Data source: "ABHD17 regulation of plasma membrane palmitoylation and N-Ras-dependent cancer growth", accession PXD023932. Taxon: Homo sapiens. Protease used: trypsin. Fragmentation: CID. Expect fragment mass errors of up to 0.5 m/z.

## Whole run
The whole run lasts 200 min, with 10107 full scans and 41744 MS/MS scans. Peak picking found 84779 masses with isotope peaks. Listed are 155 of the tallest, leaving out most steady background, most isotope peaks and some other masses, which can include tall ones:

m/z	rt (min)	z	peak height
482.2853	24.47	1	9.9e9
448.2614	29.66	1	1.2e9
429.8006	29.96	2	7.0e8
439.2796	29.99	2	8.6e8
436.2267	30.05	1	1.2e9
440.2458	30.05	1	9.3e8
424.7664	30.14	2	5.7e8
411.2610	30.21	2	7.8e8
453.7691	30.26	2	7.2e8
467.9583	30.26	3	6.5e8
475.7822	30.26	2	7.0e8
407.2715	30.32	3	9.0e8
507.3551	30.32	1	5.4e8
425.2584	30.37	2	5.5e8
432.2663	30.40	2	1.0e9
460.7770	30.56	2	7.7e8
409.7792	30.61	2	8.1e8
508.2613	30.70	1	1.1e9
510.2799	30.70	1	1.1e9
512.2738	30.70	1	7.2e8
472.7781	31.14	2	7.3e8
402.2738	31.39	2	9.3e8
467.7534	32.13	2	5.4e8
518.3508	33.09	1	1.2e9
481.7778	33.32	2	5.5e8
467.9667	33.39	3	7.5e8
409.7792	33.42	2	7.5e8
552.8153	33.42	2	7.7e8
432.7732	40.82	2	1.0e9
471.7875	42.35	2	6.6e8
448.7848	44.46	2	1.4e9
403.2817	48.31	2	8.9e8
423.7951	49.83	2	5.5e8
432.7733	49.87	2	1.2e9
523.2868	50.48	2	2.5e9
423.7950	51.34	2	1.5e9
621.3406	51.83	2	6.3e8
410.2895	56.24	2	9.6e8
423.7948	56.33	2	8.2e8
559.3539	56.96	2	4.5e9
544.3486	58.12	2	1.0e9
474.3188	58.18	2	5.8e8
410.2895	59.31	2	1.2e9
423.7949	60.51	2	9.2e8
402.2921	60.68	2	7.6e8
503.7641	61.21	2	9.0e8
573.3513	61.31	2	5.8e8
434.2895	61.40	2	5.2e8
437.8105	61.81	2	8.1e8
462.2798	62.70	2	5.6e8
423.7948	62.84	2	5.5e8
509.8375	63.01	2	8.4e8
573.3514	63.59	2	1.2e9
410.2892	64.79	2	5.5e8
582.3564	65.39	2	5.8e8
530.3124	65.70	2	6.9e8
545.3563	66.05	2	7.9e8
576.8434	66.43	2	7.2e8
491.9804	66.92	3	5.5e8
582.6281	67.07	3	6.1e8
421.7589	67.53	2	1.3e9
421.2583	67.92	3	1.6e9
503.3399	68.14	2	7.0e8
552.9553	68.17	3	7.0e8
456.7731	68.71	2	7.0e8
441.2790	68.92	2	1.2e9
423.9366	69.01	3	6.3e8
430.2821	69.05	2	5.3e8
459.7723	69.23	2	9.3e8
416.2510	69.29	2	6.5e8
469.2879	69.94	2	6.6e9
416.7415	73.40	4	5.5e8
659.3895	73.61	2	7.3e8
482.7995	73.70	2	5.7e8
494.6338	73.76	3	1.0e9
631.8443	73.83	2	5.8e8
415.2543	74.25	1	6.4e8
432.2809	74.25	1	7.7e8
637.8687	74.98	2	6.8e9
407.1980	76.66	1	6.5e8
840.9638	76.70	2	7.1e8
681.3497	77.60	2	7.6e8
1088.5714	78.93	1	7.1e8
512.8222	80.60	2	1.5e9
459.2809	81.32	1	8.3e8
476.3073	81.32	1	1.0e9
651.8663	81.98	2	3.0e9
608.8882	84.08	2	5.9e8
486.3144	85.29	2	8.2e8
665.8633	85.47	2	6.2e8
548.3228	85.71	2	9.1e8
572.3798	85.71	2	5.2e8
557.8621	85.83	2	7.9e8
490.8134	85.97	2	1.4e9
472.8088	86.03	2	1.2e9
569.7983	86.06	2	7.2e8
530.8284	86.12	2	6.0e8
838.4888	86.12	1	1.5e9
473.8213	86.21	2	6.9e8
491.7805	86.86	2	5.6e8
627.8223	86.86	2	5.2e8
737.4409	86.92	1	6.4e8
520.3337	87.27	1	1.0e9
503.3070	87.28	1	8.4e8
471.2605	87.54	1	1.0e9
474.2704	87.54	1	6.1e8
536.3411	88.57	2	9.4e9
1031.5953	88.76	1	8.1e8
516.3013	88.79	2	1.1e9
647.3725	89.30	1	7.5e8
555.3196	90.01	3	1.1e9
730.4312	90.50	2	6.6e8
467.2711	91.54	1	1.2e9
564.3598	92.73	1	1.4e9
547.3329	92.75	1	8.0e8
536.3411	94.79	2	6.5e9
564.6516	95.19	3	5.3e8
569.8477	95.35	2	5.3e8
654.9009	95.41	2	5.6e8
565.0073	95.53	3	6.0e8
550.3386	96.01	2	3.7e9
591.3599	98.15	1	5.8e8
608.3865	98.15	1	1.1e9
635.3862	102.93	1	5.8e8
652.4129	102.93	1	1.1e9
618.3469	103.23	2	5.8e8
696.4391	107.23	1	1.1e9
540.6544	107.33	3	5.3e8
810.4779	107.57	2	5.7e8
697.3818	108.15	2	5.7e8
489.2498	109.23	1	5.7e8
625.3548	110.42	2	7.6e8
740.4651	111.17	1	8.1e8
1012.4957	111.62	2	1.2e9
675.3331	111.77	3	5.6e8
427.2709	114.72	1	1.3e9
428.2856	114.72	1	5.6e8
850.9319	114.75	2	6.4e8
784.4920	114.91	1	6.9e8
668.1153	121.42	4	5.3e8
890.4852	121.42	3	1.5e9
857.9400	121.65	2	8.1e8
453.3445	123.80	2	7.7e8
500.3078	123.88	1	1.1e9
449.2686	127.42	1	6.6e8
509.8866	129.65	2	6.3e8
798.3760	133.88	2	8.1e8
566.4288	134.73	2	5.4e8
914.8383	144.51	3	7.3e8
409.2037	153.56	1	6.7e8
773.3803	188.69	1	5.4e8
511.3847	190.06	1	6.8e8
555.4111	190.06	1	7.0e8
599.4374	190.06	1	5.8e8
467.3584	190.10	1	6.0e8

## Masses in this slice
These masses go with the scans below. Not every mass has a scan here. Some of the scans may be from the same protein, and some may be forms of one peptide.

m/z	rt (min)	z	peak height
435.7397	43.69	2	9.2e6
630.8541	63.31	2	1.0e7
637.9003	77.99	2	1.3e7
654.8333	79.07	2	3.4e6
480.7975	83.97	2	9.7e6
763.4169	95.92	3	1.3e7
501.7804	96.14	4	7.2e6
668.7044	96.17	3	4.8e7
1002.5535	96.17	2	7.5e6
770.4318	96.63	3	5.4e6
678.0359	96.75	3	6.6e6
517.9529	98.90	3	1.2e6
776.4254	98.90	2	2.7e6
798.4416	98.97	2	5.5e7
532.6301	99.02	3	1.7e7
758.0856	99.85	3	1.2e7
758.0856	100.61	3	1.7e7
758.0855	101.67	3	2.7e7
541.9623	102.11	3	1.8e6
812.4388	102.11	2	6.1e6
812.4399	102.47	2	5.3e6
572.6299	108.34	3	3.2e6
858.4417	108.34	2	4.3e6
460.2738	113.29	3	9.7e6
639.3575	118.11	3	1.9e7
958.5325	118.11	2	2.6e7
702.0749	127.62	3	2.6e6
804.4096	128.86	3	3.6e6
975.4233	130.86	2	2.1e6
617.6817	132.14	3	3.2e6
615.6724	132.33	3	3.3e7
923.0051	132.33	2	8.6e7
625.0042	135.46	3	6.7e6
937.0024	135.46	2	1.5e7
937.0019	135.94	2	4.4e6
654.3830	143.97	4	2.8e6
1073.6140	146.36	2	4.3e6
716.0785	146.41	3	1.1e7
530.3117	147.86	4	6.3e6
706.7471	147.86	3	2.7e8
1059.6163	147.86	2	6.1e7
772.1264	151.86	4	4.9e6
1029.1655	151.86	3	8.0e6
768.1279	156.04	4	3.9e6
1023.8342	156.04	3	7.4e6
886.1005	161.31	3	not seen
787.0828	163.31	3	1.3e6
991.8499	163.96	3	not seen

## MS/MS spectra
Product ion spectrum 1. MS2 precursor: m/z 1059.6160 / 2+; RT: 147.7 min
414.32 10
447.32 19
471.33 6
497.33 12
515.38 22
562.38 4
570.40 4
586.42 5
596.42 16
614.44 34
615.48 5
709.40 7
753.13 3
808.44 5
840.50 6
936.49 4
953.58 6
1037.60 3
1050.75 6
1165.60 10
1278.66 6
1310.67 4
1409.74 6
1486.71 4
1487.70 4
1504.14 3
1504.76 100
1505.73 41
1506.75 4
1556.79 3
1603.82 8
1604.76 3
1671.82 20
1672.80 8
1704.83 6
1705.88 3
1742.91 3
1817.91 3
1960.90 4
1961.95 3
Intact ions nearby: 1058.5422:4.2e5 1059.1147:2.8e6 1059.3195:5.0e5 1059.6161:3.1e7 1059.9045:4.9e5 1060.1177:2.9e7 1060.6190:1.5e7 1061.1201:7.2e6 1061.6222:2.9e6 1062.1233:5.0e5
Peak annotations: y2 +AK(+229.16) 447.32, y3 +D 562.38, y4 +F 709.40, y5 +V 808.44, y6 +Q 936.49, y8 +TQ 1165.60, y9 +L 1278.66, y11 +PE 1504.76, y11(2+) 753.13, y12 +V 1603.82, y13 +T 1704.83, y14 +L 1817.91, b2 +(+229.16)-AL 414.32, b3 +T 515.38, b4 +V 614.44, b6 +PE 840.50, b7 +L 953.58, b10 +TQQ 1310.67, b11 +V 1409.74, b12 +F 1556.79, b13 +D 1671.82, b14 +A 1742.91, y11-H2O 1486.71, y11-NH3 1487.70, b3-H2O 497.33, b4-H2O 596.42, b8-NH3 1037.60, a4 586.42, precursor-H2O(2+) 1050.75, b4+i 615.48, y11+i 1505.73, y12+i 1604.76, b13+i 1672.80, y13+i 1705.88
Top candidate: (+229.16)-ALTVPELTQQVFDAK(+229.16)
How sure: 0.99
Alternative assignments: none found
Source protein: Tubulin beta chain (TUBB, P07437)

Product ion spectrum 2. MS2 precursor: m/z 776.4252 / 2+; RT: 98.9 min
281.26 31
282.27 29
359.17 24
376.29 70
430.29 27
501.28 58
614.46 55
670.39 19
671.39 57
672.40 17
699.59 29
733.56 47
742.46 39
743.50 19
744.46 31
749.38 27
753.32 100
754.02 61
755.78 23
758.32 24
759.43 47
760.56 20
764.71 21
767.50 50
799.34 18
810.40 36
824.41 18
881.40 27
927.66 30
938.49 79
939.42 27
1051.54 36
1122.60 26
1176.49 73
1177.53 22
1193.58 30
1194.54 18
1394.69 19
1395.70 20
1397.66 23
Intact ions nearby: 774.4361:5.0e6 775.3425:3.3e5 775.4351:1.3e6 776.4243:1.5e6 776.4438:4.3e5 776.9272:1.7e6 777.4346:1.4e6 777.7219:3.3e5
Peak annotations: y1 +K(+229.16) 376.29, y4 +FS(+27.99)D 753.32, y5 +G 810.40, y6 +A 881.40, y7 +G 938.49, y8 +L 1051.54, y9 +A 1122.60, y10 +A 1193.58, b1 +(+229.16)-E 359.17, b2 +A 430.29, b3 +A 501.28, b4 +L 614.46, b5 +G 671.39, b6 +A 742.46, b7 +G 799.34, b10 +FS(+27.99)D 1176.49, precursor-H2O(2+) 767.50, b5+i 672.40, b6+i 743.50, y7+i 939.42, b10+i 1177.53, y10+i 1194.54
Top candidate: (+229.16)-EAALGAGFS(+27.99)DK(+229.16)
How sure: 0.85
Alternative assignments: none of these, probability 0.15
Source protein: Trifunctional enzyme subunit beta, mitochondrial (HADHB, P55084)

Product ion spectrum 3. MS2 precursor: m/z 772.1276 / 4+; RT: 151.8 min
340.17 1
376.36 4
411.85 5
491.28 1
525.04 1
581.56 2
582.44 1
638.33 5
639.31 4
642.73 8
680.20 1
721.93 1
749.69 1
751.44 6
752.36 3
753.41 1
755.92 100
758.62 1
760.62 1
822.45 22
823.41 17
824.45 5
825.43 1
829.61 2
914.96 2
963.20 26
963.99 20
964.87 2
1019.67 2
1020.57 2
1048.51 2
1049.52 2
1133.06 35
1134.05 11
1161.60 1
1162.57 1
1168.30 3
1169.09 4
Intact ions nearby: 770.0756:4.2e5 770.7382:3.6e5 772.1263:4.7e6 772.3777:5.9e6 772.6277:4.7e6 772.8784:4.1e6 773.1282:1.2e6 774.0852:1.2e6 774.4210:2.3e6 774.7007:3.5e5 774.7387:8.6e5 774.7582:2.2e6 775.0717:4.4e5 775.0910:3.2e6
Peak annotations: y15(2+) 829.61, y18(2+) +PAV 963.20, y18(3+) 642.73, y19(2+) +L 1019.67, y22(2+) +APE 1168.30, b2 +(+229.16)-FN 491.28, b3 +F 638.33, b4 +L 751.44, b4(2+) 376.36, b5 +A 822.45, b5(2+) 411.85, b7 +PE 1048.51, b8 +L 1161.60, b4+i 752.36, b8+i 1162.57
Top candidate: (+229.16)-FNFLAPELPAVSEFSTSETM(+15.99)GHSADR
How sure: 0.90
Alternative assignments: none found
Source protein: Trifunctional enzyme subunit beta, mitochondrial (HADHB, P55084)

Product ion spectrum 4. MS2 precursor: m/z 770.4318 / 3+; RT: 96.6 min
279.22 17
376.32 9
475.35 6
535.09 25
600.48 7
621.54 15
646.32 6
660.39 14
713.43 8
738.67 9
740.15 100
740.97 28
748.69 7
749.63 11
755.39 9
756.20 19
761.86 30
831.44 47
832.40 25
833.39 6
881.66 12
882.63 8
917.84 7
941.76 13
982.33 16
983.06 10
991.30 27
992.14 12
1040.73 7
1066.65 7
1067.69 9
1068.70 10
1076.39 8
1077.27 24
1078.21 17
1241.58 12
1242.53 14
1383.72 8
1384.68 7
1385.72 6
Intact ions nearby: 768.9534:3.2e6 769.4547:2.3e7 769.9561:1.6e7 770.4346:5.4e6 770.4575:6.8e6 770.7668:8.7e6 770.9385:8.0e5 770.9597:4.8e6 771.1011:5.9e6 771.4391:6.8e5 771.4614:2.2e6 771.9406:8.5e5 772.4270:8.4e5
Peak annotations: y8 831.44, y12 1241.58, y12(2+) 621.54, y18(2+) 941.76, y19(2+) +V 991.30, b4 600.48, b5 +L 713.43, b8 +AQR 1068.70, b8(2+) 535.09, b12(2+) 740.15, b16(2+) 917.84, a8 1040.73, y8+i 832.40
Top candidate: (+229.16)-VVTALAQRPPTDVGQAEATR
How sure: 0.99
Alternative assignments: none found
Source protein: G-protein coupled receptor 35 (GPR35, Q9HC97)

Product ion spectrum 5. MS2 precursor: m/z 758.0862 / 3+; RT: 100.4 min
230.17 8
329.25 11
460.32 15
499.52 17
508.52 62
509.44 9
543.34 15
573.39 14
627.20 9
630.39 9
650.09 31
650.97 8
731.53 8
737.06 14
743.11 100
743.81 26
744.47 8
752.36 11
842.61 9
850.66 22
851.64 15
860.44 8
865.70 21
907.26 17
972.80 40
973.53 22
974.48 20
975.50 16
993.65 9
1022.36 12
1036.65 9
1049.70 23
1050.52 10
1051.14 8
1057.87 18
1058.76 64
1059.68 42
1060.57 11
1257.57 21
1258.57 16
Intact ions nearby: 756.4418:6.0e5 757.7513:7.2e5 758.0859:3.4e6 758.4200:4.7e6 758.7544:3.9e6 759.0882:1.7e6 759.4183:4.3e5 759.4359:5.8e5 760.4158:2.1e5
Peak annotations: y5 543.34, y7(2+) +S(+27.99)K(+229.16) 508.52, y10(2+) +PAD 650.09, y14(2+) 850.66, y15(2+) +L 907.26, y16(2+) +M 972.80, b1 +(+229.16)-V 329.25, b2 +M 460.32, b3 +L 573.39, b4 +G 630.39, b6 +ET 860.44, b10 1257.57, b12(2+) +S(+27.99)K(+229.16) 865.70, b16(2+) 1049.70, precursor-H2O(3+) 752.36, b10+i 1258.57
Top candidate: (+229.16)-VMLGETNPADS(+27.99)K(+229.16)PGTIR
How sure: 0.85
Alternative assignments: none of these, probability 0.15
Source protein: Isoform 3 of Nucleoside diphosphate kinase B (NME2, P22392-2) (or a close relative)

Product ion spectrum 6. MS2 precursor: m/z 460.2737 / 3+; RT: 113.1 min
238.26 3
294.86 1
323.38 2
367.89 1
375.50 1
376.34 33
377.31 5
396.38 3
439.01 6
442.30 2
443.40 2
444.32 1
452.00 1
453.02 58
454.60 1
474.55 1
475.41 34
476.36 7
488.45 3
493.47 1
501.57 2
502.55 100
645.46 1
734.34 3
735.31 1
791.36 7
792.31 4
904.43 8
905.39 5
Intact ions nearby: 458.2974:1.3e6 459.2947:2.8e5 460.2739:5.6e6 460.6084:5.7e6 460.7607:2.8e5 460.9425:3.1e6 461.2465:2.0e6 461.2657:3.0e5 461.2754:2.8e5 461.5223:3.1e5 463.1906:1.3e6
Peak annotations: y1 +K(+229.16) 376.34, y2 +V 475.41, y2(2+) 238.26, b6 734.34, b7 +G 791.36, b7(2+) 396.38, b8 +L 904.43, b8(2+) 453.02, b9(2+) +V 502.55, y1+i 377.31, y2+i 476.36, b6+i 735.31, b7+i 792.31, b8+i 905.39
Top candidate: DRPFFAGLVK(+229.16)
How sure: 0.80
Alternative assignments: none of these, probability 0.20
Source protein: Isoform 3 of Nucleoside diphosphate kinase B (NME2, P22392-2) (or a close relative), if the peptide is right

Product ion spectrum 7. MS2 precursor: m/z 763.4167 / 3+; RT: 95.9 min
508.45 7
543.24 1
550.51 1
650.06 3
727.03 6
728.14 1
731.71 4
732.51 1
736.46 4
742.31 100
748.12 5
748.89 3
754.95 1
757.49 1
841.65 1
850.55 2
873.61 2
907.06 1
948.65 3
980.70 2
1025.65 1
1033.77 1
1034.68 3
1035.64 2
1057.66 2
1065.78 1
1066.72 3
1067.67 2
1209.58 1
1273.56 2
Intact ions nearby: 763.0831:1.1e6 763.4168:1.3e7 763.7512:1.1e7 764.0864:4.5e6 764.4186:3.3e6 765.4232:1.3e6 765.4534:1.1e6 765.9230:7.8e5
Peak annotations: y7(2+) 508.45, y10(2+) +PAD 650.06
Top candidate: (+229.16)-VM(+15.99)LGETNPADS(+27.99)K(+229.16)PGTIR
How sure: 0.40
Alternative assignments: none of these, probability 0.60
Source protein: Isoform 3 of Nucleoside diphosphate kinase B (NME2, P22392-2) (or a close relative), if the peptide is right

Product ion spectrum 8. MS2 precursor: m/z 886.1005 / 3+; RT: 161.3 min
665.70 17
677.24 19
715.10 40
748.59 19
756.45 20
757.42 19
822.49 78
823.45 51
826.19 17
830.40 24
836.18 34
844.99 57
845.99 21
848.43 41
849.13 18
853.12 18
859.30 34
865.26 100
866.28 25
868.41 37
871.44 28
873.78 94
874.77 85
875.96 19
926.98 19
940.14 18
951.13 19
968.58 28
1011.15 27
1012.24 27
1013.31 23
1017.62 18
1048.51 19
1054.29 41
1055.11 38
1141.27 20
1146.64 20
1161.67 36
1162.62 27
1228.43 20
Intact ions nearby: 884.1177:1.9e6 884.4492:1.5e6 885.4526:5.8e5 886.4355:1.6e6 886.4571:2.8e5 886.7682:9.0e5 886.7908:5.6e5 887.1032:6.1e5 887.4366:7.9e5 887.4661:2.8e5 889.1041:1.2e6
Against scan 3, this peptide measures about 429.20 Da lighter. Shared peaks include that scan's b5, b7 and b8. Moved by the same mass, divided by the ion's charge: that scan's y18(2+) to 748.59 (y14(2+) here).
Peak annotations: y6 677.24, y8 +ST 865.26, y10 +EF 1141.27, y11 +S 1228.43, y14(2+) +PAV 748.59, b5 822.49, b7 +PE 1048.51, b8 +L 1161.67, b11(2+) +PAV 715.10, b15(2+) 940.14, b5+i 823.45, y8+i 866.28, b8+i 1162.62
Top candidate: (+229.16)-FNFLAPELPAVSEFSTSETM(+15.99)GH
How sure: 0.90
Alternative assignments: none found
Source protein: Trifunctional enzyme subunit beta, mitochondrial (HADHB, P55084)

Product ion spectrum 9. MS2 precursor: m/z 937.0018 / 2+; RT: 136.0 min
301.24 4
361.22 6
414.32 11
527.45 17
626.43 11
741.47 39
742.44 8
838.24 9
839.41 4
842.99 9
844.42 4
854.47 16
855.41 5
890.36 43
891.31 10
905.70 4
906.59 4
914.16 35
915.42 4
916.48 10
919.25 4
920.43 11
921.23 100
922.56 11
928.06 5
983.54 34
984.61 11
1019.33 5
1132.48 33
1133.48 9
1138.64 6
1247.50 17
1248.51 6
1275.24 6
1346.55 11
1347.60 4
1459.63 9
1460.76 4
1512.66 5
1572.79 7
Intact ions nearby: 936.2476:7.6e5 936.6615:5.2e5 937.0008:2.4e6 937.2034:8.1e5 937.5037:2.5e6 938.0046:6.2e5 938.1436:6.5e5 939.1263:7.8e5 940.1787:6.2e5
Peak annotations: y3 +SVR 361.22, y8 890.36, y9 +E 1019.33, y10 +L 1132.48, y11 +D 1247.50, y12 +V 1346.55, y13 +L 1459.63, y14 +I 1572.79, b1 +(+229.16)-A 301.24, b2 +I 414.32, b3 +L 527.45, b4 +V 626.43, b5 +D 741.47, b6 +L 854.47, b7 +E 983.54, b12 1512.66, precursor-H2O(2+) 928.06, b5+i 742.44, b6+i 855.41, y8+i 891.31, b7+i 984.61, y10+i 1133.48, y11+i 1248.51, y12+i 1347.60, y13+i 1460.76
Top candidate: (+229.16)-AILVDLEPGT(+27.99)MDSVR
How sure: 0.80
Alternative assignments: none of these, probability 0.20
Source protein: Tubulin beta chain (TUBB, P07437) (or a close relative), if the peptide is right

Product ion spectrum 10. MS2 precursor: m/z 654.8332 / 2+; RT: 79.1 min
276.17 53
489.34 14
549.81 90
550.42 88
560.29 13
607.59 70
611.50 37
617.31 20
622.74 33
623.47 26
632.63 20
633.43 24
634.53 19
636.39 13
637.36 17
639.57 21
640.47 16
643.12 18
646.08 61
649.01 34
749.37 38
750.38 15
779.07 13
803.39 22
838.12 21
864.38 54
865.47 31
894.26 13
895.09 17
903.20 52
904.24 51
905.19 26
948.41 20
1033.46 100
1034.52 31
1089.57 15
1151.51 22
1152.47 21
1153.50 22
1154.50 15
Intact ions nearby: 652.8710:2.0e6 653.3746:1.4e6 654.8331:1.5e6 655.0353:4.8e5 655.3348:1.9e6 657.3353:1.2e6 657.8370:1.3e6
Peak annotations: y2 +TR 276.17, y7 948.41, b2 +(+229.16)-MQ 489.34, b3 +Q 617.31, b4 +W 803.39, b6 +TE 1033.46, precursor-H2O(2+) 646.08, b6+i 1034.52
Top candidate: (+229.16)-MQQWTETR
How sure: 0.99
Alternative assignments: none found
Source protein: G-protein coupled receptor 35 (GPR35, Q9HC97)

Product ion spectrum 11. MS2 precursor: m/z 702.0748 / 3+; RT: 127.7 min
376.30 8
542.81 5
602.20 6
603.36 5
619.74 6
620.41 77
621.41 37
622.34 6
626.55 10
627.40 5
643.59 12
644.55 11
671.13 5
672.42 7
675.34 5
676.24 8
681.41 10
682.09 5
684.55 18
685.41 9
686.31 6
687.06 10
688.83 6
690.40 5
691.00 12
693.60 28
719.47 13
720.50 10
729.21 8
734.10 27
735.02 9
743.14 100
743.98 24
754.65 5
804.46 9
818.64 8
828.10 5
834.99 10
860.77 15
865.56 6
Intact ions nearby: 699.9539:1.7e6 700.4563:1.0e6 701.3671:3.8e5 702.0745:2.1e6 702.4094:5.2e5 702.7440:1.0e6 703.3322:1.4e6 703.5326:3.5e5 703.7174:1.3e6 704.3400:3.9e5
Peak annotations: y1 +K(+229.16) 376.30, y3 +PF 620.41, y4 +V 719.47, y5 +V 818.64, b4 672.42, b8(2+) 542.81, b11(2+) +SDV 693.60, b12(2+) +V 743.14, b11-H2O(2+) 684.55, b12-H2O(2+) 734.10, y10-H2O(2+) or b10(2+) 643.59, y3+i 621.41
Top candidate: K(+229.16)AQDEGLLSDVVPFK(+229.16)
How sure: 0.65
Alternative assignments: (+229.16)-KAQDEGLLSDVVPFK(+229.16), probability 0.25
Same sequence; the site is what is uncertain.
Source protein: Trifunctional enzyme subunit beta, mitochondrial (HADHB, P55084)

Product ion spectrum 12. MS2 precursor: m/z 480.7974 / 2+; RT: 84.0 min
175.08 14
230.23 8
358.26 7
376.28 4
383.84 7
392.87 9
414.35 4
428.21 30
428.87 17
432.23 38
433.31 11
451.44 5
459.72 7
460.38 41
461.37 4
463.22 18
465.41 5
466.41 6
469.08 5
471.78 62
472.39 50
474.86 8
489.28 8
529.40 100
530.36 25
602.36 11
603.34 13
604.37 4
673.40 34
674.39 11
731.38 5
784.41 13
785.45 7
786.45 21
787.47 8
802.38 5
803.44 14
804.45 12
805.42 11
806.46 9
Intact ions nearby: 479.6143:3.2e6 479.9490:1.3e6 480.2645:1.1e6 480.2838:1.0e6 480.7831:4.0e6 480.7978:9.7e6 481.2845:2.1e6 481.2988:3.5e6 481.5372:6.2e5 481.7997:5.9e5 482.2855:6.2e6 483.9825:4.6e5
Peak annotations: y1 +R 175.08, y5 529.40, b2 +(+229.16)-MA 432.23, b3 +G 489.28, b4 +I 602.36, b5 +A 673.40, b6 +I 786.45, b2-H2O 414.35, precursor-H2O(2+) 471.78, b2+i 433.31, y5+i 530.36, b5+i 674.39, b6+i 787.47
Top candidate: (+229.16)-MAGIAIR
How sure: 0.90
Alternative assignments: none found
Source protein: Keratin, type I cytoskeletal 15 (KRT15, P19012) (or a close relative), a common contaminant

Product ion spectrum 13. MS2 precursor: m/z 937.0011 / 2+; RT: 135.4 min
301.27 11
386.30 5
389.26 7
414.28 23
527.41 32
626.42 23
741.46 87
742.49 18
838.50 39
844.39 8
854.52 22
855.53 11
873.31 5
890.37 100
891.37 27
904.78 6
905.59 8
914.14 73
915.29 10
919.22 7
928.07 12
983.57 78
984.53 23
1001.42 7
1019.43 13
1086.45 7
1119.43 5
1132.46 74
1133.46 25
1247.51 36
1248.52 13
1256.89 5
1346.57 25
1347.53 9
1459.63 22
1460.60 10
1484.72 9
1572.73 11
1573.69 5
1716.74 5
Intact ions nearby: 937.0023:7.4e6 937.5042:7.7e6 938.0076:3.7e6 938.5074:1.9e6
Peak annotations: y3 +S(+27.99)VR 389.26, y8 890.37, y9 +E 1019.43, y10 +L 1132.46, y11 +D 1247.51, y12 +V 1346.57, y13 +L 1459.63, y14 +I 1572.73, b1 +(+229.16)-A 301.27, b2 +I 414.28, b3 +L 527.41, b4 +V 626.42, b5 +D 741.46, b6 +L 854.52, b7 +E 983.57, b12 1484.72, y8-NH3 873.31, y9-H2O 1001.42, a2 386.30, precursor-H2O(2+) 928.07, b5+i 742.49, b6+i 855.53, y8+i 891.37, b7+i 984.53, y10+i 1133.46, y11+i 1248.52, y12+i 1347.53, y13+i 1460.60, y14+i 1573.69
Top candidate: (+229.16)-AILVDLEPGTMDS(+27.99)VR
How sure: 0.85
Alternative assignments: none of these, probability 0.15
Source protein: Tubulin beta chain (TUBB, P07437) (or a close relative)

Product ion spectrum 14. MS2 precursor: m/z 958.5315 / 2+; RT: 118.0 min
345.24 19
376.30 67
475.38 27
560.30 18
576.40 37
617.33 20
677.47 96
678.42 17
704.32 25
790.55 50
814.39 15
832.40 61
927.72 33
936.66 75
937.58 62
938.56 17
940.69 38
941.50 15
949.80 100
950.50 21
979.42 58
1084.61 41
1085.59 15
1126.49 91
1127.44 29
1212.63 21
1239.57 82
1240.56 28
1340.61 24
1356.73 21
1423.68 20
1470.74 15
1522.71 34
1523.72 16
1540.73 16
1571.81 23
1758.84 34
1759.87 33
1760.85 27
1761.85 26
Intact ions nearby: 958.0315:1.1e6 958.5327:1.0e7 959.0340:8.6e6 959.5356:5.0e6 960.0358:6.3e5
Peak annotations: y1 +K(+229.16) 376.30, y2 +V 475.38, y3 +T 576.40, y4 +T 677.47, y5 +I 790.55, y6 +F 937.58, y7 +F 1084.61, y8 +Q 1212.63, y10 +GS 1356.73, y11 +N 1470.74, y12 +T 1571.81, b1 +(+229.16)-D 345.24, b3 +TN 560.30, b4 +G 617.33, b5 +S 704.32, b6 +Q 832.40, b7 +F 979.42, b8 +F 1126.49, b9 +I 1239.57, b10 +T 1340.61, b12 +TV 1540.73, b6-H2O 814.39, b11-H2O 1423.68, b12-H2O 1522.71, precursor-H2O(2+) 949.80, precursor-NH3(2+) 950.50, y4+i 678.42, y6+i 938.56, y7+i 1085.59, b8+i 1127.44, b9+i 1240.56
Top candidate: (+229.16)-DTNGSQFFITTVK(+229.16)
How sure: 0.99
Alternative assignments: none found
Source protein: Peptidyl-prolyl cis-trans isomerase B (PPIB, P23284)

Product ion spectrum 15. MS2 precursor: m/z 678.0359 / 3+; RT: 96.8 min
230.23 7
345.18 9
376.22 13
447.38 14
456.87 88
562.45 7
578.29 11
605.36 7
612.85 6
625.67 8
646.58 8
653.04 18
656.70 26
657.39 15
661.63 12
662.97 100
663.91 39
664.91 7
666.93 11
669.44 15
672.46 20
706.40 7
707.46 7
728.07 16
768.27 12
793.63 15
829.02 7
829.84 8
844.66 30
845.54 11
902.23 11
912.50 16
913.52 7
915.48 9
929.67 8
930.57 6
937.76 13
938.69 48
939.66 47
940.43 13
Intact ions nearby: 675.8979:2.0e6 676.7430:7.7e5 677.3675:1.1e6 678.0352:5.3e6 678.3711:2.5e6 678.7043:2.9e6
Peak annotations: y1 +K(+229.16) 376.22, y2 +A 447.38, y3 +M 578.29, y4 +Q 706.40, y13(2+) 844.66, b1 +(+229.16)-D 345.18, b11(2+) 728.07, b12(2+) +M 793.63, b13(2+) +A 829.02, b5-NH3 768.27
Top candidate: (+229.16)-DNGIRPS(+27.99)SLEQMAK(+229.16)
How sure: 0.15
Alternative assignments: (+229.16)-DNGIRPSS(+27.99)LEQMAK(+229.16), probability 0.15; none of these, probability 0.70
Same sequence; the site is what is uncertain.
Source protein: Trifunctional enzyme subunit beta, mitochondrial (HADHB, P55084), if the peptide is right

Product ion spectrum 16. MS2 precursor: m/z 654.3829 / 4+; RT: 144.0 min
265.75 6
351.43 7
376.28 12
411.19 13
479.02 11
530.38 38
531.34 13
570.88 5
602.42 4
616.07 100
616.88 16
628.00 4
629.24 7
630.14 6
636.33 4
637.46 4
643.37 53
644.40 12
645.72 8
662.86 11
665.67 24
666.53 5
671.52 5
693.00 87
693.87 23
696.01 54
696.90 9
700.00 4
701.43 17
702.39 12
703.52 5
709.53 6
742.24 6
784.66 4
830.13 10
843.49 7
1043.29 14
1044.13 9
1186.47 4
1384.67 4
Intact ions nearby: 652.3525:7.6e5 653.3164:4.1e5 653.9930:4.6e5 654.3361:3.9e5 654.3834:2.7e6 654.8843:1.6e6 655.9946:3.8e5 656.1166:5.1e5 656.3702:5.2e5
Peak annotations: y1 +K(+229.16) 376.28, y3 +PG 530.38, y3(2+) 265.75, y7(2+) 616.07, y8(2+) +V 665.67, y11(2+) +S(+27.99)DV 830.13, b6 843.49, b7(2+) +L 479.02, b9 +S(+27.99)D 1186.47, b10(2+) +V 643.37, b11 +V 1384.67, b11(2+) 693.00, b15(2+) 1043.29, b2-H2O 411.19, y3+i 531.34
Top candidate: (+229.16)-AQDEGLLS(+27.99)DVVPFK(+229.16)VPGK(+229.16)
How sure: 0.40
Alternative assignments: none of these, probability 0.60
Source protein: Trifunctional enzyme subunit beta, mitochondrial (HADHB, P55084), if the peptide is right

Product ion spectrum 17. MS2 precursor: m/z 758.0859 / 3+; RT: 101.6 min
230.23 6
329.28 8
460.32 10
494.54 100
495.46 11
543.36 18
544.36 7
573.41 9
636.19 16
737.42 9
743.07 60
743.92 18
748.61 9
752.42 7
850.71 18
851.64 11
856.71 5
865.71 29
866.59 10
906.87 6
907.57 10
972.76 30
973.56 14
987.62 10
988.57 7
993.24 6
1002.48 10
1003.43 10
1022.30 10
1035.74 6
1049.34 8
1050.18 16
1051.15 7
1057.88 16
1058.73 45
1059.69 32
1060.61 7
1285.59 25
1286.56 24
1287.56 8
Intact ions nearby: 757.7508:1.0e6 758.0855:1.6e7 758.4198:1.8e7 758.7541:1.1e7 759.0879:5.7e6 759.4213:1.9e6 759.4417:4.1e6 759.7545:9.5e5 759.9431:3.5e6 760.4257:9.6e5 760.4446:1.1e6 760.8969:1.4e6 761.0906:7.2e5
The same precursor as scan 5. A modification may sit on another residue here, which would move the fragments between the two sites. Recurring here: scan 5's b1, b2, b3, b12(2+), y5, y14(2+), y15(2+) and y16(2+).
Peak annotations: y5 543.36, y7 +SK(+229.16) 987.62, y7(2+) 494.54, y10(2+) +PAD 636.19, y14(2+) 850.71, y15(2+) +L 906.87, y16(2+) +M 972.76, b1 +(+229.16)-V 329.28, b2 +M 460.32, b3 +L 573.41, b7 1002.48, b10 +PAD 1285.59, b12(2+) +SK(+229.16) 865.71, b15(2+) +PGT 993.24, y12-H2O(2+) 748.61, b12-H2O(2+) 856.71, precursor-H2O(3+) 752.42, y5+i 544.36, y7+i 988.57, b10+i 1286.56
Top candidate: (+229.16)-VMLGET(+27.99)NPADSK(+229.16)PGTIR
How sure: 0.80
Alternative assignments: none of these, probability 0.20
Source protein: Isoform 3 of Nucleoside diphosphate kinase B (NME2, P22392-2) (or a close relative), if the peptide is right

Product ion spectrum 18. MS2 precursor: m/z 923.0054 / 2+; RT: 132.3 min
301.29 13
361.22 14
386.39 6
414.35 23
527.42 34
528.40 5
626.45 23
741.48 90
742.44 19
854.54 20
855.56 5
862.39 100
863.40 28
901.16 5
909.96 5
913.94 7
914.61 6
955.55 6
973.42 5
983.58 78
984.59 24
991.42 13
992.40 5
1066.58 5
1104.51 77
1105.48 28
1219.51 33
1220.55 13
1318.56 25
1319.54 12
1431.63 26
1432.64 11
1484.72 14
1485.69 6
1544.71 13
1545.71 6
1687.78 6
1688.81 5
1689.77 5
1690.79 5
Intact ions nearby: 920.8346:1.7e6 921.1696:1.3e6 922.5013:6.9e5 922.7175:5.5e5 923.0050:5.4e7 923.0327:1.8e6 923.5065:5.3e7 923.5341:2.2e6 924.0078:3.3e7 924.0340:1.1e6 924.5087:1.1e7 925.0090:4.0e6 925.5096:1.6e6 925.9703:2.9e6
Relative to scan 13, this peptide measures about 27.99 Da lighter. Shared peaks include scan 13's b1, b2, b3, b4, b5, b6, b7 and b12. Shifted by that mass: scan 13's y3 to 361.22, y8 to 862.39, y9 to 991.42, y10 to 1104.51, y11 to 1219.51.
Peak annotations: y3 +SVR 361.22, y8 862.39, y9 +E 991.42, y10 +L 1104.51, y11 +D 1219.51, y12 +V 1318.56, y13 +L 1431.63, y14 +I 1544.71, b1 +(+229.16)-A 301.29, b2 +I 414.35, b3 +L 527.42, b4 +V 626.45, b5 +D 741.48, b6 +L 854.54, b7 +E 983.58, b12 1484.72, y9-H2O 973.42, a2 386.39, a7 955.55, precursor-H2O(2+) 913.94, b3+i 528.40, b5+i 742.44, b6+i 855.56, y8+i 863.40, b7+i 984.59, y9+i 992.40, y10+i 1105.48, y11+i 1220.55, y12+i 1319.54, y13+i 1432.64, b12+i 1485.69, y14+i 1545.71
Top candidate: (+229.16)-AILVDLEPGTMDSVR
How sure: 0.99
Alternative assignments: none found
Source protein: Tubulin beta chain (TUBB, P07437) (or a close relative)

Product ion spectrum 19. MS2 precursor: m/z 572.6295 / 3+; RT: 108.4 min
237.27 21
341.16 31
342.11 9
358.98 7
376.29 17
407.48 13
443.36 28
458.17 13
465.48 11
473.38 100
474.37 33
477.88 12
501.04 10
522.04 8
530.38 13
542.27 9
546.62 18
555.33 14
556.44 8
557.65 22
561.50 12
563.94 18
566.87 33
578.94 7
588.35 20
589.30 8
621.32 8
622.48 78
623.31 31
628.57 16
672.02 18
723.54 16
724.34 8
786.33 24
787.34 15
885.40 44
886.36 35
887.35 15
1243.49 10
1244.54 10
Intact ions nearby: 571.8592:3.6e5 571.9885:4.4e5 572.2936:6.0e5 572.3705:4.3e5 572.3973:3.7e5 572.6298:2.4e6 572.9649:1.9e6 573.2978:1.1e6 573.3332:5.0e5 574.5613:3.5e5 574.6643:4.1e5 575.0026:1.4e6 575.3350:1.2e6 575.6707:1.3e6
Peak annotations: y1 +K(+229.16) 376.29, y2 +P 473.38, y2(2+) 237.27, y3 +D 588.35, y4(2+) +Q 358.98, b4 786.33, b5 +V 885.40, b5(2+) 443.36, b6(2+) +S(+27.99) 501.04, b8 +QD 1243.49, b8(2+) 622.48, precursor-H2O(3+) 566.87, y2+i 474.37, y3+i 589.30, b4+i 787.34
Top candidate: (+229.16)-DFMYVS(+27.99)QDPK(+229.16)
How sure: 0.90
Alternative assignments: none found
Source protein: Trifunctional enzyme subunit beta, mitochondrial (HADHB, P55084)

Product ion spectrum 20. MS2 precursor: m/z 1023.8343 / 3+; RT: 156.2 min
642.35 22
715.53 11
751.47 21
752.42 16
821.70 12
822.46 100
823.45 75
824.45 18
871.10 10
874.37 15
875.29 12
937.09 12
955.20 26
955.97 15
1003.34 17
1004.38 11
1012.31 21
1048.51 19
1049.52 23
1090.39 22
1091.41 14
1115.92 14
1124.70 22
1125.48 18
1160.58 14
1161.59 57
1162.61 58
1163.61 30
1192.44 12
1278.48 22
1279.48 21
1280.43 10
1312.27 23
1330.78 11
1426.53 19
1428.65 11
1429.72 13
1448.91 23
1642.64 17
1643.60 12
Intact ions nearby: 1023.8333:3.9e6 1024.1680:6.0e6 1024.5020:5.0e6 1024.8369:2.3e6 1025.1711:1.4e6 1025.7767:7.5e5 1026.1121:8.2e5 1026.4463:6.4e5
Compared with scan 3, this peptide measures about 16.00 Da lighter. Shared peaks include that scan's b4, b5, b7 and b8. Shifted by that mass, divided by the ion's charge: that scan's y15(2+) to 821.70, y18(2+) to 955.20.
Peak annotations: y6 642.35, y8 +TM 874.37, y9 +E 1003.34, y10 +S 1090.39, y12 +ST 1278.48, y15(2+) +SEF 821.70, y16(2+) +V 871.10, y18(2+) +PA 955.20, y21(2+) +PEL 1124.70, b4 751.47, b5 +A 822.46, b7 +PE 1048.51, b8 +L 1161.59, b11 +PAV 1428.65, y9+i 1004.38, y10+i 1091.41, y12+i 1279.48
Top candidate: (+229.16)-FNFLAPELPAVSEFSTSETMGHSADR
How sure: 0.90
Alternative assignments: none found
Source protein: Trifunctional enzyme subunit beta, mitochondrial (HADHB, P55084)

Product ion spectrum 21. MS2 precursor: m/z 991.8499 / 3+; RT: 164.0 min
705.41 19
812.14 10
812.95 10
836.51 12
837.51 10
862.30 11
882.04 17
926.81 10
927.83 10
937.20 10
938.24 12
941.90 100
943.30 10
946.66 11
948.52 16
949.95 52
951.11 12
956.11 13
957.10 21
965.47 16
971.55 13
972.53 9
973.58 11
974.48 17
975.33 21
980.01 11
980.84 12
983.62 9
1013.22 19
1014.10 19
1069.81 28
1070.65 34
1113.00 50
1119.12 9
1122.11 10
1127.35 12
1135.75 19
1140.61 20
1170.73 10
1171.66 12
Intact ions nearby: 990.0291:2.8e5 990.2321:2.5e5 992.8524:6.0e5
Peak annotations: y4 705.41, y5 +M 836.51, b15(2+) 812.14, b20(2+) 1069.81, b22(2+) +MA 1170.73, b19(2+) or y17-H2O(2+) 1013.22
Top candidate: (+229.16)-GTVTAANSSFLTDGASAMLIMAEEK(+229.16)
How sure: 0.60
Alternative assignments: none of these, probability 0.40
Source protein: Trifunctional enzyme subunit beta, mitochondrial (HADHB, P55084), if the peptide is right

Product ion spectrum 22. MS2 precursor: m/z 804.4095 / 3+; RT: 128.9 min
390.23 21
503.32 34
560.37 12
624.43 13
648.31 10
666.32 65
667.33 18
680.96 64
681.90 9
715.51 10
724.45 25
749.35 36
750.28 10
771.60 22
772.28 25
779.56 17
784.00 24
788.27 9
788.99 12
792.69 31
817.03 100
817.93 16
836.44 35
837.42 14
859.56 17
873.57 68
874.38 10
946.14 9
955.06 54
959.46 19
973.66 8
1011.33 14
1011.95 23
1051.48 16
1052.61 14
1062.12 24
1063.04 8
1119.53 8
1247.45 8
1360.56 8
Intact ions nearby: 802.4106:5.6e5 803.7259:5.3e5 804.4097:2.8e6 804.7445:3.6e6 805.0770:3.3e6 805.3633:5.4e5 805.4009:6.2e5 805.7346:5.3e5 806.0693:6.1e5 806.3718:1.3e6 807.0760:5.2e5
Peak annotations: y3 +TNR 390.23, y4 +L 503.32, y5 +Y 666.32, y7 +GI 836.44, y9 +SQ 1051.48, b4 648.31, b5 +T 749.35, b7 +PL 959.46, b8 +C(+57.02) 1119.53, b8(2+) 560.37, b9 +Q 1247.45, b9(2+) 624.43, b10 +L 1360.56, b10(2+) 680.96, b11(2+) +S 724.45, b12(2+) +Q 788.27, b13(2+) +G 817.03, b14(2+) +I 873.57, b15(2+) +Y 955.06, b16(2+) +L 1011.95, b17(2+) +T 1062.12, b11-H2O(2+) 715.51, b15-H2O(2+) 946.14, y6 or b12-H2O(2+) 779.56, y5+i 667.33, b5+i 750.28, y7+i 837.42, y9+i 1052.61
Top candidate: (+229.16)-DTSDTPLC(+57.02)QLSQGIYLTNR
How sure: 0.99
Alternative assignments: none found
Source protein: G-protein coupled receptor 35 (GPR35, Q9HC97)

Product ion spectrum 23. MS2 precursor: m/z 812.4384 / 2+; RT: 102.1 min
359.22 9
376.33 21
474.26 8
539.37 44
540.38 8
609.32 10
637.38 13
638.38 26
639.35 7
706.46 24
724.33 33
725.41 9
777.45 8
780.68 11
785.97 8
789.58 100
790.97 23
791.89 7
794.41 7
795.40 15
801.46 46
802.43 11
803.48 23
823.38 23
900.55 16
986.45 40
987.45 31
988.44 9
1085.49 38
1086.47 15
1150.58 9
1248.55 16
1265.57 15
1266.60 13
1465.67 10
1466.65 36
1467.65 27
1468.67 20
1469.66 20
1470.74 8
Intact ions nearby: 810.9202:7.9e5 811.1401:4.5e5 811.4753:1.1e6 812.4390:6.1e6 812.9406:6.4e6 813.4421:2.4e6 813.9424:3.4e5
Peak annotations: y1 +K(+229.16) 376.33, y2 +Y 539.37, y3 +V 638.38, y4 +Y 801.46, y5 +V 900.55, y7 +YS 1150.58, y8 +S(+27.99) 1265.57, b1 +(+229.16)-E 359.22, b2 +S(+27.99) 474.26, b3 +Y 637.38, b4 +S 724.33, b5 +V 823.38, b6 +Y 986.45, b7 +V 1085.49, b8 +Y 1248.55, a3 609.32, a5 795.40, precursor-H2O(2+) 803.48, y2+i 540.38, y3+i 639.35, b4+i 725.41, y4+i 802.43, b7+i 1086.47, y8+i 1266.60
Top candidate: (+229.16)-ES(+27.99)YSVYVYK(+229.16)
How sure: 0.90
Alternative assignments: none found
Source protein: Histone H2B type 1-D (H2BC5, P58876) (or a close relative)

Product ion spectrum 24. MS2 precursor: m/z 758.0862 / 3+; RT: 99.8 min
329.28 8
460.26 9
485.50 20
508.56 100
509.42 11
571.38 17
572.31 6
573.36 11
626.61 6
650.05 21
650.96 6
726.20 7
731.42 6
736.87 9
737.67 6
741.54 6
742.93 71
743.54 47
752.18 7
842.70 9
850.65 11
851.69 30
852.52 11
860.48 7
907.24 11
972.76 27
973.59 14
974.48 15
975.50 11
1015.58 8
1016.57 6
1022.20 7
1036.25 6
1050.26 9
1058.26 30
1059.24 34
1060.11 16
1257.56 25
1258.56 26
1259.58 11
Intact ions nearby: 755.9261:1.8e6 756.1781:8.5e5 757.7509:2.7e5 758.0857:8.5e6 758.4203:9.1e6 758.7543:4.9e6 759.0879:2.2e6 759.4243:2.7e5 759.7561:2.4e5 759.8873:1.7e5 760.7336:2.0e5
Peak annotations: y5 571.38, y7 +SK(+229.16) 1015.58, y7(2+) 508.56, y10(2+) +PAD 650.05, y14(2+) 850.65, y15(2+) +L 907.24, y16(2+) +M 972.76, b1 +(+229.16)-V 329.28, b2 +M 460.26, b3 +L 573.36, b6 +GET 860.48, b7 +N 974.48, b10 +PAD 1257.56, b12(2+) +SK(+229.16) 851.69, b5-H2O 741.54, a5 731.42, precursor-H2O(3+) 752.18, y5+i 572.31, b7+i 975.50, y7+i 1016.57
Top candidate: (+229.16)-VMLGETNPADSK(+229.16)PGT(+27.99)IR
How sure: 0.35
Alternative assignments: none of these, probability 0.65
Source protein: Isoform 3 of Nucleoside diphosphate kinase B (NME2, P22392-2) (or a close relative), if the peptide is right

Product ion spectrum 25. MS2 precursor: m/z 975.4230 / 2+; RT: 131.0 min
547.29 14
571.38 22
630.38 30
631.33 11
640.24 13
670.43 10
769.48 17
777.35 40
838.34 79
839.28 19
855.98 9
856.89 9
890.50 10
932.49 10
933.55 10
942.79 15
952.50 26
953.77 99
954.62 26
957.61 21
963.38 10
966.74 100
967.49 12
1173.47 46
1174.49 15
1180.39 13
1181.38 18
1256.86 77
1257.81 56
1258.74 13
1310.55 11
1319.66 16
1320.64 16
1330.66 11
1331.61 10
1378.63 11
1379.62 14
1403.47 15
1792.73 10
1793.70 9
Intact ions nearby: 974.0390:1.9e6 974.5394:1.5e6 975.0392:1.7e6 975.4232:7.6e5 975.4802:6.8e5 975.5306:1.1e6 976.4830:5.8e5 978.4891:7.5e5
Peak annotations: y5 640.24, y6 +E 769.48, y9 +WFA 1173.47, y11 +S(+27.99)D 1403.47, b3 +(+229.16)-AMD 547.29, b5 +S(+27.99)D 777.35, b6 +W 963.38, b8 +FA 1181.38, b9 +E 1310.55, precursor-H2O(2+) 966.74, y9+i 1174.49
Top candidate: (+229.16)-AMDS(+27.99)DWFAENYMGR
How sure: 0.40
Alternative assignments: none of these, probability 0.60
Source protein: Trifunctional enzyme subunit beta, mitochondrial (HADHB, P55084), if the peptide is right

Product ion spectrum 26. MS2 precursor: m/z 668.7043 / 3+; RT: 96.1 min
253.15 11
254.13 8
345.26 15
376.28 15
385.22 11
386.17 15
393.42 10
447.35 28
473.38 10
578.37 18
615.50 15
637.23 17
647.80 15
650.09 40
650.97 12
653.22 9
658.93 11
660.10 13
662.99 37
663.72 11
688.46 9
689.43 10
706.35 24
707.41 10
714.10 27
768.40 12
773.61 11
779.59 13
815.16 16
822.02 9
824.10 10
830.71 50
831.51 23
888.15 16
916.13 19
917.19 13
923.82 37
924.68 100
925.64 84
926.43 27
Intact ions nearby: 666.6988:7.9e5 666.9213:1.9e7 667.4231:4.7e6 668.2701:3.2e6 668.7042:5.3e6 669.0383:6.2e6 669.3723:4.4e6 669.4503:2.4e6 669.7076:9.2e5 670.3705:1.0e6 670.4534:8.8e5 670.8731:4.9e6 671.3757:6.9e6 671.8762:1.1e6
Peak annotations: y1 +K(+229.16) 376.28, y2 +A 447.35, y3 +M 578.37, y4 +Q 706.35, y12(2+) 773.61, y13(2+) +N 830.71, b1 +(+229.16)-D 345.26, b5(2+) 393.42, b10(2+) 650.09, b11(2+) +Q 714.10, b12(2+) +M 779.59, b13(2+) +A 815.16, y4-NH3 689.43, b5-NH3 768.40, y10(2+) or y4-H2O 688.46, precursor-H2O(3+) 662.99, y4+i 707.41
Top candidate: (+229.16)-DNGIRPSSLEQMAK(+229.16)
How sure: 0.99
Alternative assignments: none found
Source protein: Trifunctional enzyme subunit beta, mitochondrial (HADHB, P55084)

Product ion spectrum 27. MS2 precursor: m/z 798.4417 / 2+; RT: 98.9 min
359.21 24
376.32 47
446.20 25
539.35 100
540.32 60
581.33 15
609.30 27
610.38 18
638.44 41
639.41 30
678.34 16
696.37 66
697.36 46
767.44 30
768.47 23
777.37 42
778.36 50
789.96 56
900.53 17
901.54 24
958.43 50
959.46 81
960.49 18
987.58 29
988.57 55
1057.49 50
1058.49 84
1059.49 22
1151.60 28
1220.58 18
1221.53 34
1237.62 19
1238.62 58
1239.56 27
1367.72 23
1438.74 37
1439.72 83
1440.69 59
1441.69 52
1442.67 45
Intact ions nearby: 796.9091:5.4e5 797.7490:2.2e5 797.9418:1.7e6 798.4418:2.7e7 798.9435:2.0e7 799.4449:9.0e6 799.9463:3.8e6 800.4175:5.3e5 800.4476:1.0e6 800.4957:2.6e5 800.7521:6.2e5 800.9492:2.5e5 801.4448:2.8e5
Relative to scan 23, this peptide measures about 27.99 Da lighter. Shared peaks include scan 23's b1, y1, y2, y3 and y5. Moved by the same mass: scan 23's b2 to 446.20, b3 to 609.30, b4 to 696.37, b6 to 958.43, b7 to 1057.49.
Peak annotations: y1 +K(+229.16) 376.32, y2 +Y 539.35, y3 +V 638.44, y5 +VY 900.53, y6 +S 987.58, y8 +SY 1237.62, b1 +(+229.16)-E 359.21, b2 +S 446.20, b3 +Y 609.30, b4 +S 696.37, b6 +VY 958.43, b7 +V 1057.49, b8 +Y 1220.58, b4-H2O 678.34, b5-H2O 777.37, a3 581.33
Top candidate: (+229.16)-ESYSVYVYK(+229.16)
How sure: 0.99
Alternative assignments: none found
Source protein: Histone H2B type 1-D (H2BC5, P58876) (or a close relative)

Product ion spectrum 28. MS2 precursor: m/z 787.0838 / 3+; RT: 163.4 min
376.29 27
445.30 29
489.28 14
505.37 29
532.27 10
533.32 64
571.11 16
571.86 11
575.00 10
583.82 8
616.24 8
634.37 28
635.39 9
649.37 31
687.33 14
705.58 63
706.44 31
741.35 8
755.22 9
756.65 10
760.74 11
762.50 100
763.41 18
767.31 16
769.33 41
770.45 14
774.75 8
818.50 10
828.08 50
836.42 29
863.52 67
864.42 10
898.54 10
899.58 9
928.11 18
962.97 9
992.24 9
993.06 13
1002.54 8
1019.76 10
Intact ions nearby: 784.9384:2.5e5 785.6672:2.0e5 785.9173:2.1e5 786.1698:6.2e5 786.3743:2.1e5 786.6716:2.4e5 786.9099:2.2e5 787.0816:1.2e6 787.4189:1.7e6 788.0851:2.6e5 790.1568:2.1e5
Peak annotations: y1 +K(+229.16) 376.29, y2 +E 505.37, y3 +E 634.37, y5 +MA 836.42, b10(2+) 583.82, b11(2+) +M 649.37, b13(2+) +LI 762.50, b14(2+) +M 828.08, b15(2+) +A 863.52, b16(2+) +E 928.11, b3-H2O 533.32, b10-H2O(2+) 575.00, y4 or b12(2+) 705.58, y3+i 635.39
Top candidate: (+229.16)-SSFLTDGASAMLIMAEEK(+229.16)
How sure: 0.90
Alternative assignments: none found
Source protein: Trifunctional enzyme subunit beta, mitochondrial (HADHB, P55084)

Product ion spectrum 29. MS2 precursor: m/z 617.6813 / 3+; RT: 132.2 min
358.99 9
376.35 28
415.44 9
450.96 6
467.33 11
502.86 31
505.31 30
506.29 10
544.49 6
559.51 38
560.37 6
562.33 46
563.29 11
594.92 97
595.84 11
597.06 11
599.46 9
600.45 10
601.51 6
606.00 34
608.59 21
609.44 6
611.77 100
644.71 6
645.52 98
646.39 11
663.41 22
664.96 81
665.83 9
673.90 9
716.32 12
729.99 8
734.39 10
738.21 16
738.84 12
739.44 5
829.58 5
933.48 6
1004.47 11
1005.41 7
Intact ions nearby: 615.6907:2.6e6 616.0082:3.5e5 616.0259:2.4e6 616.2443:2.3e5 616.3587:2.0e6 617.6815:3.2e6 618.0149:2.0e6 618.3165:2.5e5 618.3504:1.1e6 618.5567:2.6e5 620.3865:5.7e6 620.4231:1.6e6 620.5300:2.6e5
Peak annotations: y1 +K(+229.16) 376.35, y2 +E 505.31, y3 +G 562.33, y4 +T 663.41, y5 +A 734.39, b6 933.48, b6(2+) 467.33, b7 +A 1004.47, b7(2+) 502.86, b8(2+) +L 559.51, b9(2+) +A 594.92, b10(2+) +T 645.52, b11(2+) +G 673.90, b12(2+) +E 738.84, y5-H2O 716.32, y6-H2O 829.58, y6-H2O(2+) 415.44, y7-H2O(2+) 450.96, b11-H2O(2+) 664.96, precursor-H2O(3+) 611.77, y2+i 506.29, y3+i 563.29, b7+i 1005.41
Top candidate: (+229.16)-T(+27.99)VDNFVALATGEK(+229.16)
How sure: 0.85
Alternative assignments: none of these, probability 0.15
Source protein: Peptidyl-prolyl cis-trans isomerase B (PPIB, P23284)

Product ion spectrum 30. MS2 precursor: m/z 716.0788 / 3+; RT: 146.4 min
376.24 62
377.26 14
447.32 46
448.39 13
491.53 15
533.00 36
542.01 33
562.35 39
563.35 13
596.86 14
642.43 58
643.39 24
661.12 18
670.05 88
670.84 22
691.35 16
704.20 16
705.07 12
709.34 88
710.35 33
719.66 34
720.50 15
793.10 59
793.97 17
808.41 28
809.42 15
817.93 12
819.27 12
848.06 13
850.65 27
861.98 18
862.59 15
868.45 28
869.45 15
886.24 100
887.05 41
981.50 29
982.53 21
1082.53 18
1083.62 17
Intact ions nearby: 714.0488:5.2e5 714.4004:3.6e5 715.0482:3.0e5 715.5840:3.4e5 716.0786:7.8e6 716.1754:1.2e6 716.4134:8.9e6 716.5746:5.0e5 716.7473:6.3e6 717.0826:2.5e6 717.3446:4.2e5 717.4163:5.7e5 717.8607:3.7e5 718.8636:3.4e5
Relative to scan 1, the neutral mass is about 28.00 Da heavier. Recurring here: scan 1's y2, y3, y4 and y5. Shifted by that mass: that scan's b4 to 642.43, b6 to 868.45, b7 to 981.50.
Peak annotations: y1 +K(+229.16) 376.24, y2 +A 447.32, y3 +D 562.35, y4 +F 709.34, y5 +V 808.41, y7(2+) +QQ 533.00, b4 642.43, b6 +PE 868.45, b7 +L 981.50, b7(2+) 491.53, b8 +T 1082.53, b8(2+) 542.01, b10(2+) +QQ 670.05, b11(2+) +V 719.66, b12(2+) +F 793.10, b13(2+) +D 850.65, b14(2+) +A 886.24, y4-H2O 691.35, b9-H2O(2+) 596.86, y1+i 377.26, y2+i 448.39, y3+i 563.35, b4+i 643.39, y4+i 710.35, y5+i 809.42, b6+i 869.45, b7+i 982.53
Top candidate: (+229.16)-ALT(+27.99)VPELTQQVFDAK(+229.16)
How sure: 0.85
Alternative assignments: none of these, probability 0.15
Source protein: Tubulin beta chain (TUBB, P07437)

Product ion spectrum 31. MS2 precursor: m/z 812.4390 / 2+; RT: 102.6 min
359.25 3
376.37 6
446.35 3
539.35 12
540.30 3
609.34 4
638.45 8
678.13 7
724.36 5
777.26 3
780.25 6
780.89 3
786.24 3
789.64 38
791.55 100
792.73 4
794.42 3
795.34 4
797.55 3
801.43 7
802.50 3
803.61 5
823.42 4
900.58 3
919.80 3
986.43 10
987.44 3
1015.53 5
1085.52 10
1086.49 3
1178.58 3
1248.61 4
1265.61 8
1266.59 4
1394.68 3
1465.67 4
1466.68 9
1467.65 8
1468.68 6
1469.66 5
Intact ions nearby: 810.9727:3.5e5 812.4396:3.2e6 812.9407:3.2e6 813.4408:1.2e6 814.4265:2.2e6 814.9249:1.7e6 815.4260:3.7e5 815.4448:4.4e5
The same precursor as scan 23 and at about the same time. A modification may sit on another residue here, which would move the fragments between the two sites. Recurring here: scan 23's b6, b7, y1, y2, y3, y4, y5 and y8.
Peak annotations: y1 +K(+229.16) 376.37, y2 +Y 539.35, y3 +V 638.45, y4 +Y 801.43, y5 +V 900.58, y6 +S(+27.99) 1015.53, y7 +Y 1178.58, y8 +S 1265.61, b2 +(+229.16)-ES 446.35, b3 +Y 609.34, b4 +S(+27.99) 724.36, b5 +V 823.42, b6 +Y 986.43, b7 +V 1085.52, a5 795.34, precursor-H2O(2+) 803.61, y2+i 540.30, y4+i 802.50, b6+i 987.44, b7+i 1086.49, y8+i 1266.59
Top candidate: (+229.16)-ESYS(+27.99)VYVYK(+229.16)
How sure: 0.90
Alternative assignments: none found
Source protein: Histone H2B type 1-D (H2BC5, P58876) (or a close relative)

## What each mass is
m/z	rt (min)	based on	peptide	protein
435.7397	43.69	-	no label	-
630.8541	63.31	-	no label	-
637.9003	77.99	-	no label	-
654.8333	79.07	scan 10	(+229.16)-MQQWTETR	GPR35
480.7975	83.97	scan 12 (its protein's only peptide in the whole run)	(+229.16)-MAGIAIR	KRT15 (or a close relative), a contaminant (rests on one peptide)
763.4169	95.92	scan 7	(+229.16)-VM(+15.99)LGETNPADS(+27.99)K(+229.16)PGTIR (only a guess)	NME2 (or a close relative), if the peptide is right
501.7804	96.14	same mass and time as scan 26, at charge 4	(+229.16)-DNGIRPSSLEQMAK(+229.16)	HADHB
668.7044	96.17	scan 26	(+229.16)-DNGIRPSSLEQMAK(+229.16)	HADHB
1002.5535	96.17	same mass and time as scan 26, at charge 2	(+229.16)-DNGIRPSSLEQMAK(+229.16)	HADHB
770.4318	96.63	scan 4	(+229.16)-VVTALAQRPPTDVGQAEATR	GPR35
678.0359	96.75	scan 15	(+229.16)-DNGIRPS(+27.99)SLEQMAK(+229.16) (only a guess)	HADHB, if the peptide is right
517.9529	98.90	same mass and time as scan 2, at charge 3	(+229.16)-EAALGAGFS(+27.99)DK(+229.16)	HADHB
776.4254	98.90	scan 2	(+229.16)-EAALGAGFS(+27.99)DK(+229.16)	HADHB
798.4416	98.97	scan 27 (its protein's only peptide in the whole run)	(+229.16)-ESYSVYVYK(+229.16)	H2BC5 (or a close relative) (rests on one peptide)
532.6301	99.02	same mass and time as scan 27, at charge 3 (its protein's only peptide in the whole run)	(+229.16)-ESYSVYVYK(+229.16)	H2BC5 (or a close relative) (rests on one peptide)
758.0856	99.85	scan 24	(+229.16)-VMLGETNPADSK(+229.16)PGT(+27.99)IR (only a guess)	NME2 (or a close relative), if the peptide is right
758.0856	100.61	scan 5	(+229.16)-VMLGETNPADS(+27.99)K(+229.16)PGTIR	NME2 (or a close relative)
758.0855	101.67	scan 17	(+229.16)-VMLGET(+27.99)NPADSK(+229.16)PGTIR (uncertain)	NME2 (or a close relative), if the peptide is right
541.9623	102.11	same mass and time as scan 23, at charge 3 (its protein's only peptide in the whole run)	(+229.16)-ES(+27.99)YSVYVYK(+229.16)	H2BC5 (or a close relative) (rests on one peptide)
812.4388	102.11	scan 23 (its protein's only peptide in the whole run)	(+229.16)-ES(+27.99)YSVYVYK(+229.16)	H2BC5 (or a close relative) (rests on one peptide)
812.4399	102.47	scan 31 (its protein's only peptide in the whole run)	(+229.16)-ESYS(+27.99)VYVYK(+229.16)	H2BC5 (or a close relative) (rests on one peptide)
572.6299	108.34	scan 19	(+229.16)-DFMYVS(+27.99)QDPK(+229.16)	HADHB
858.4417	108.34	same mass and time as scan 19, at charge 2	(+229.16)-DFMYVS(+27.99)QDPK(+229.16)	HADHB
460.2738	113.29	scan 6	DRPFFAGLVK(+229.16) (uncertain)	NME2 (or a close relative), if the peptide is right
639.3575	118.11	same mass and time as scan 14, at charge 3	(+229.16)-DTNGSQFFITTVK(+229.16)	PPIB
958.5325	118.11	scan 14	(+229.16)-DTNGSQFFITTVK(+229.16)	PPIB
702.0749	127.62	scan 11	K(+229.16)AQDEGLLSDVVPFK(+229.16) (site uncertain)	HADHB
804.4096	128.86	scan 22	(+229.16)-DTSDTPLC(+57.02)QLSQGIYLTNR	GPR35
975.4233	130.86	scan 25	(+229.16)-AMDS(+27.99)DWFAENYMGR (only a guess)	HADHB, if the peptide is right
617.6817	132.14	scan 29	(+229.16)-T(+27.99)VDNFVALATGEK(+229.16)	PPIB
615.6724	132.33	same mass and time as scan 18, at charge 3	(+229.16)-AILVDLEPGTMDSVR	TUBB (or a close relative)
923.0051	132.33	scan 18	(+229.16)-AILVDLEPGTMDSVR	TUBB (or a close relative)
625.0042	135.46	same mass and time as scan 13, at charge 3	(+229.16)-AILVDLEPGTMDS(+27.99)VR	TUBB (or a close relative)
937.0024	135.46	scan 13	(+229.16)-AILVDLEPGTMDS(+27.99)VR	TUBB (or a close relative)
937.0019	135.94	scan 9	(+229.16)-AILVDLEPGT(+27.99)MDSVR (uncertain)	TUBB (or a close relative), if the peptide is right
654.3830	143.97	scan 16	(+229.16)-AQDEGLLS(+27.99)DVVPFK(+229.16)VPGK(+229.16) (only a guess)	HADHB, if the peptide is right
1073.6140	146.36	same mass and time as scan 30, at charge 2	(+229.16)-ALT(+27.99)VPELTQQVFDAK(+229.16)	TUBB
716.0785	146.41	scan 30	(+229.16)-ALT(+27.99)VPELTQQVFDAK(+229.16)	TUBB
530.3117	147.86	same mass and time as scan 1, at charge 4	(+229.16)-ALTVPELTQQVFDAK(+229.16)	TUBB
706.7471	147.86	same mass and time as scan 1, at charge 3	(+229.16)-ALTVPELTQQVFDAK(+229.16)	TUBB
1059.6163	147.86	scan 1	(+229.16)-ALTVPELTQQVFDAK(+229.16)	TUBB
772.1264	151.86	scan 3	(+229.16)-FNFLAPELPAVSEFSTSETM(+15.99)GHSADR	HADHB
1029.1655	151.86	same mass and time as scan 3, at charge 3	(+229.16)-FNFLAPELPAVSEFSTSETM(+15.99)GHSADR	HADHB
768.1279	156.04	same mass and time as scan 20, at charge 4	(+229.16)-FNFLAPELPAVSEFSTSETMGHSADR	HADHB
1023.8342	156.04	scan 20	(+229.16)-FNFLAPELPAVSEFSTSETMGHSADR	HADHB
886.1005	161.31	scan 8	(+229.16)-FNFLAPELPAVSEFSTSETM(+15.99)GH	HADHB
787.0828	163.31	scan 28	(+229.16)-SSFLTDGASAMLIMAEEK(+229.16)	HADHB
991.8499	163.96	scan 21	(+229.16)-GTVTAANSSFLTDGASAMLIMAEEK(+229.16) (uncertain)	HADHB, if the peptide is right

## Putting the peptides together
- Scans 1, 13, 18 and 30: 2 peptides of Tubulin beta chain (TUBB, P07437). These scans cover residues 63-77 and 283-297 of its 444 residues. 1 of the peptides could also come from a close relative. Scan 9 may belong here too.
- Scans 2, 3, 8, 11, 19, 20, 26 and 28: 7 peptides of Trifunctional enzyme subunit beta, mitochondrial (HADHB, P55084). These scans cover residues 118-128, 204-229, 254-268, 278-291, 308-325 and 339-348 of its 474 residues. Scans 15, 16, 21 and 25 may belong here too.
- Scans 4, 10 and 22: 3 peptides of G-protein coupled receptor 35 (GPR35, Q9HC97). These scans cover residues 49-56, 82-100 and 194-213 of its 309 residues.
- Scans 14 and 29: 2 peptides of Peptidyl-prolyl cis-trans isomerase B (PPIB, P23284). These scans cover residues 72-84 and 146-158 of its 216 residues.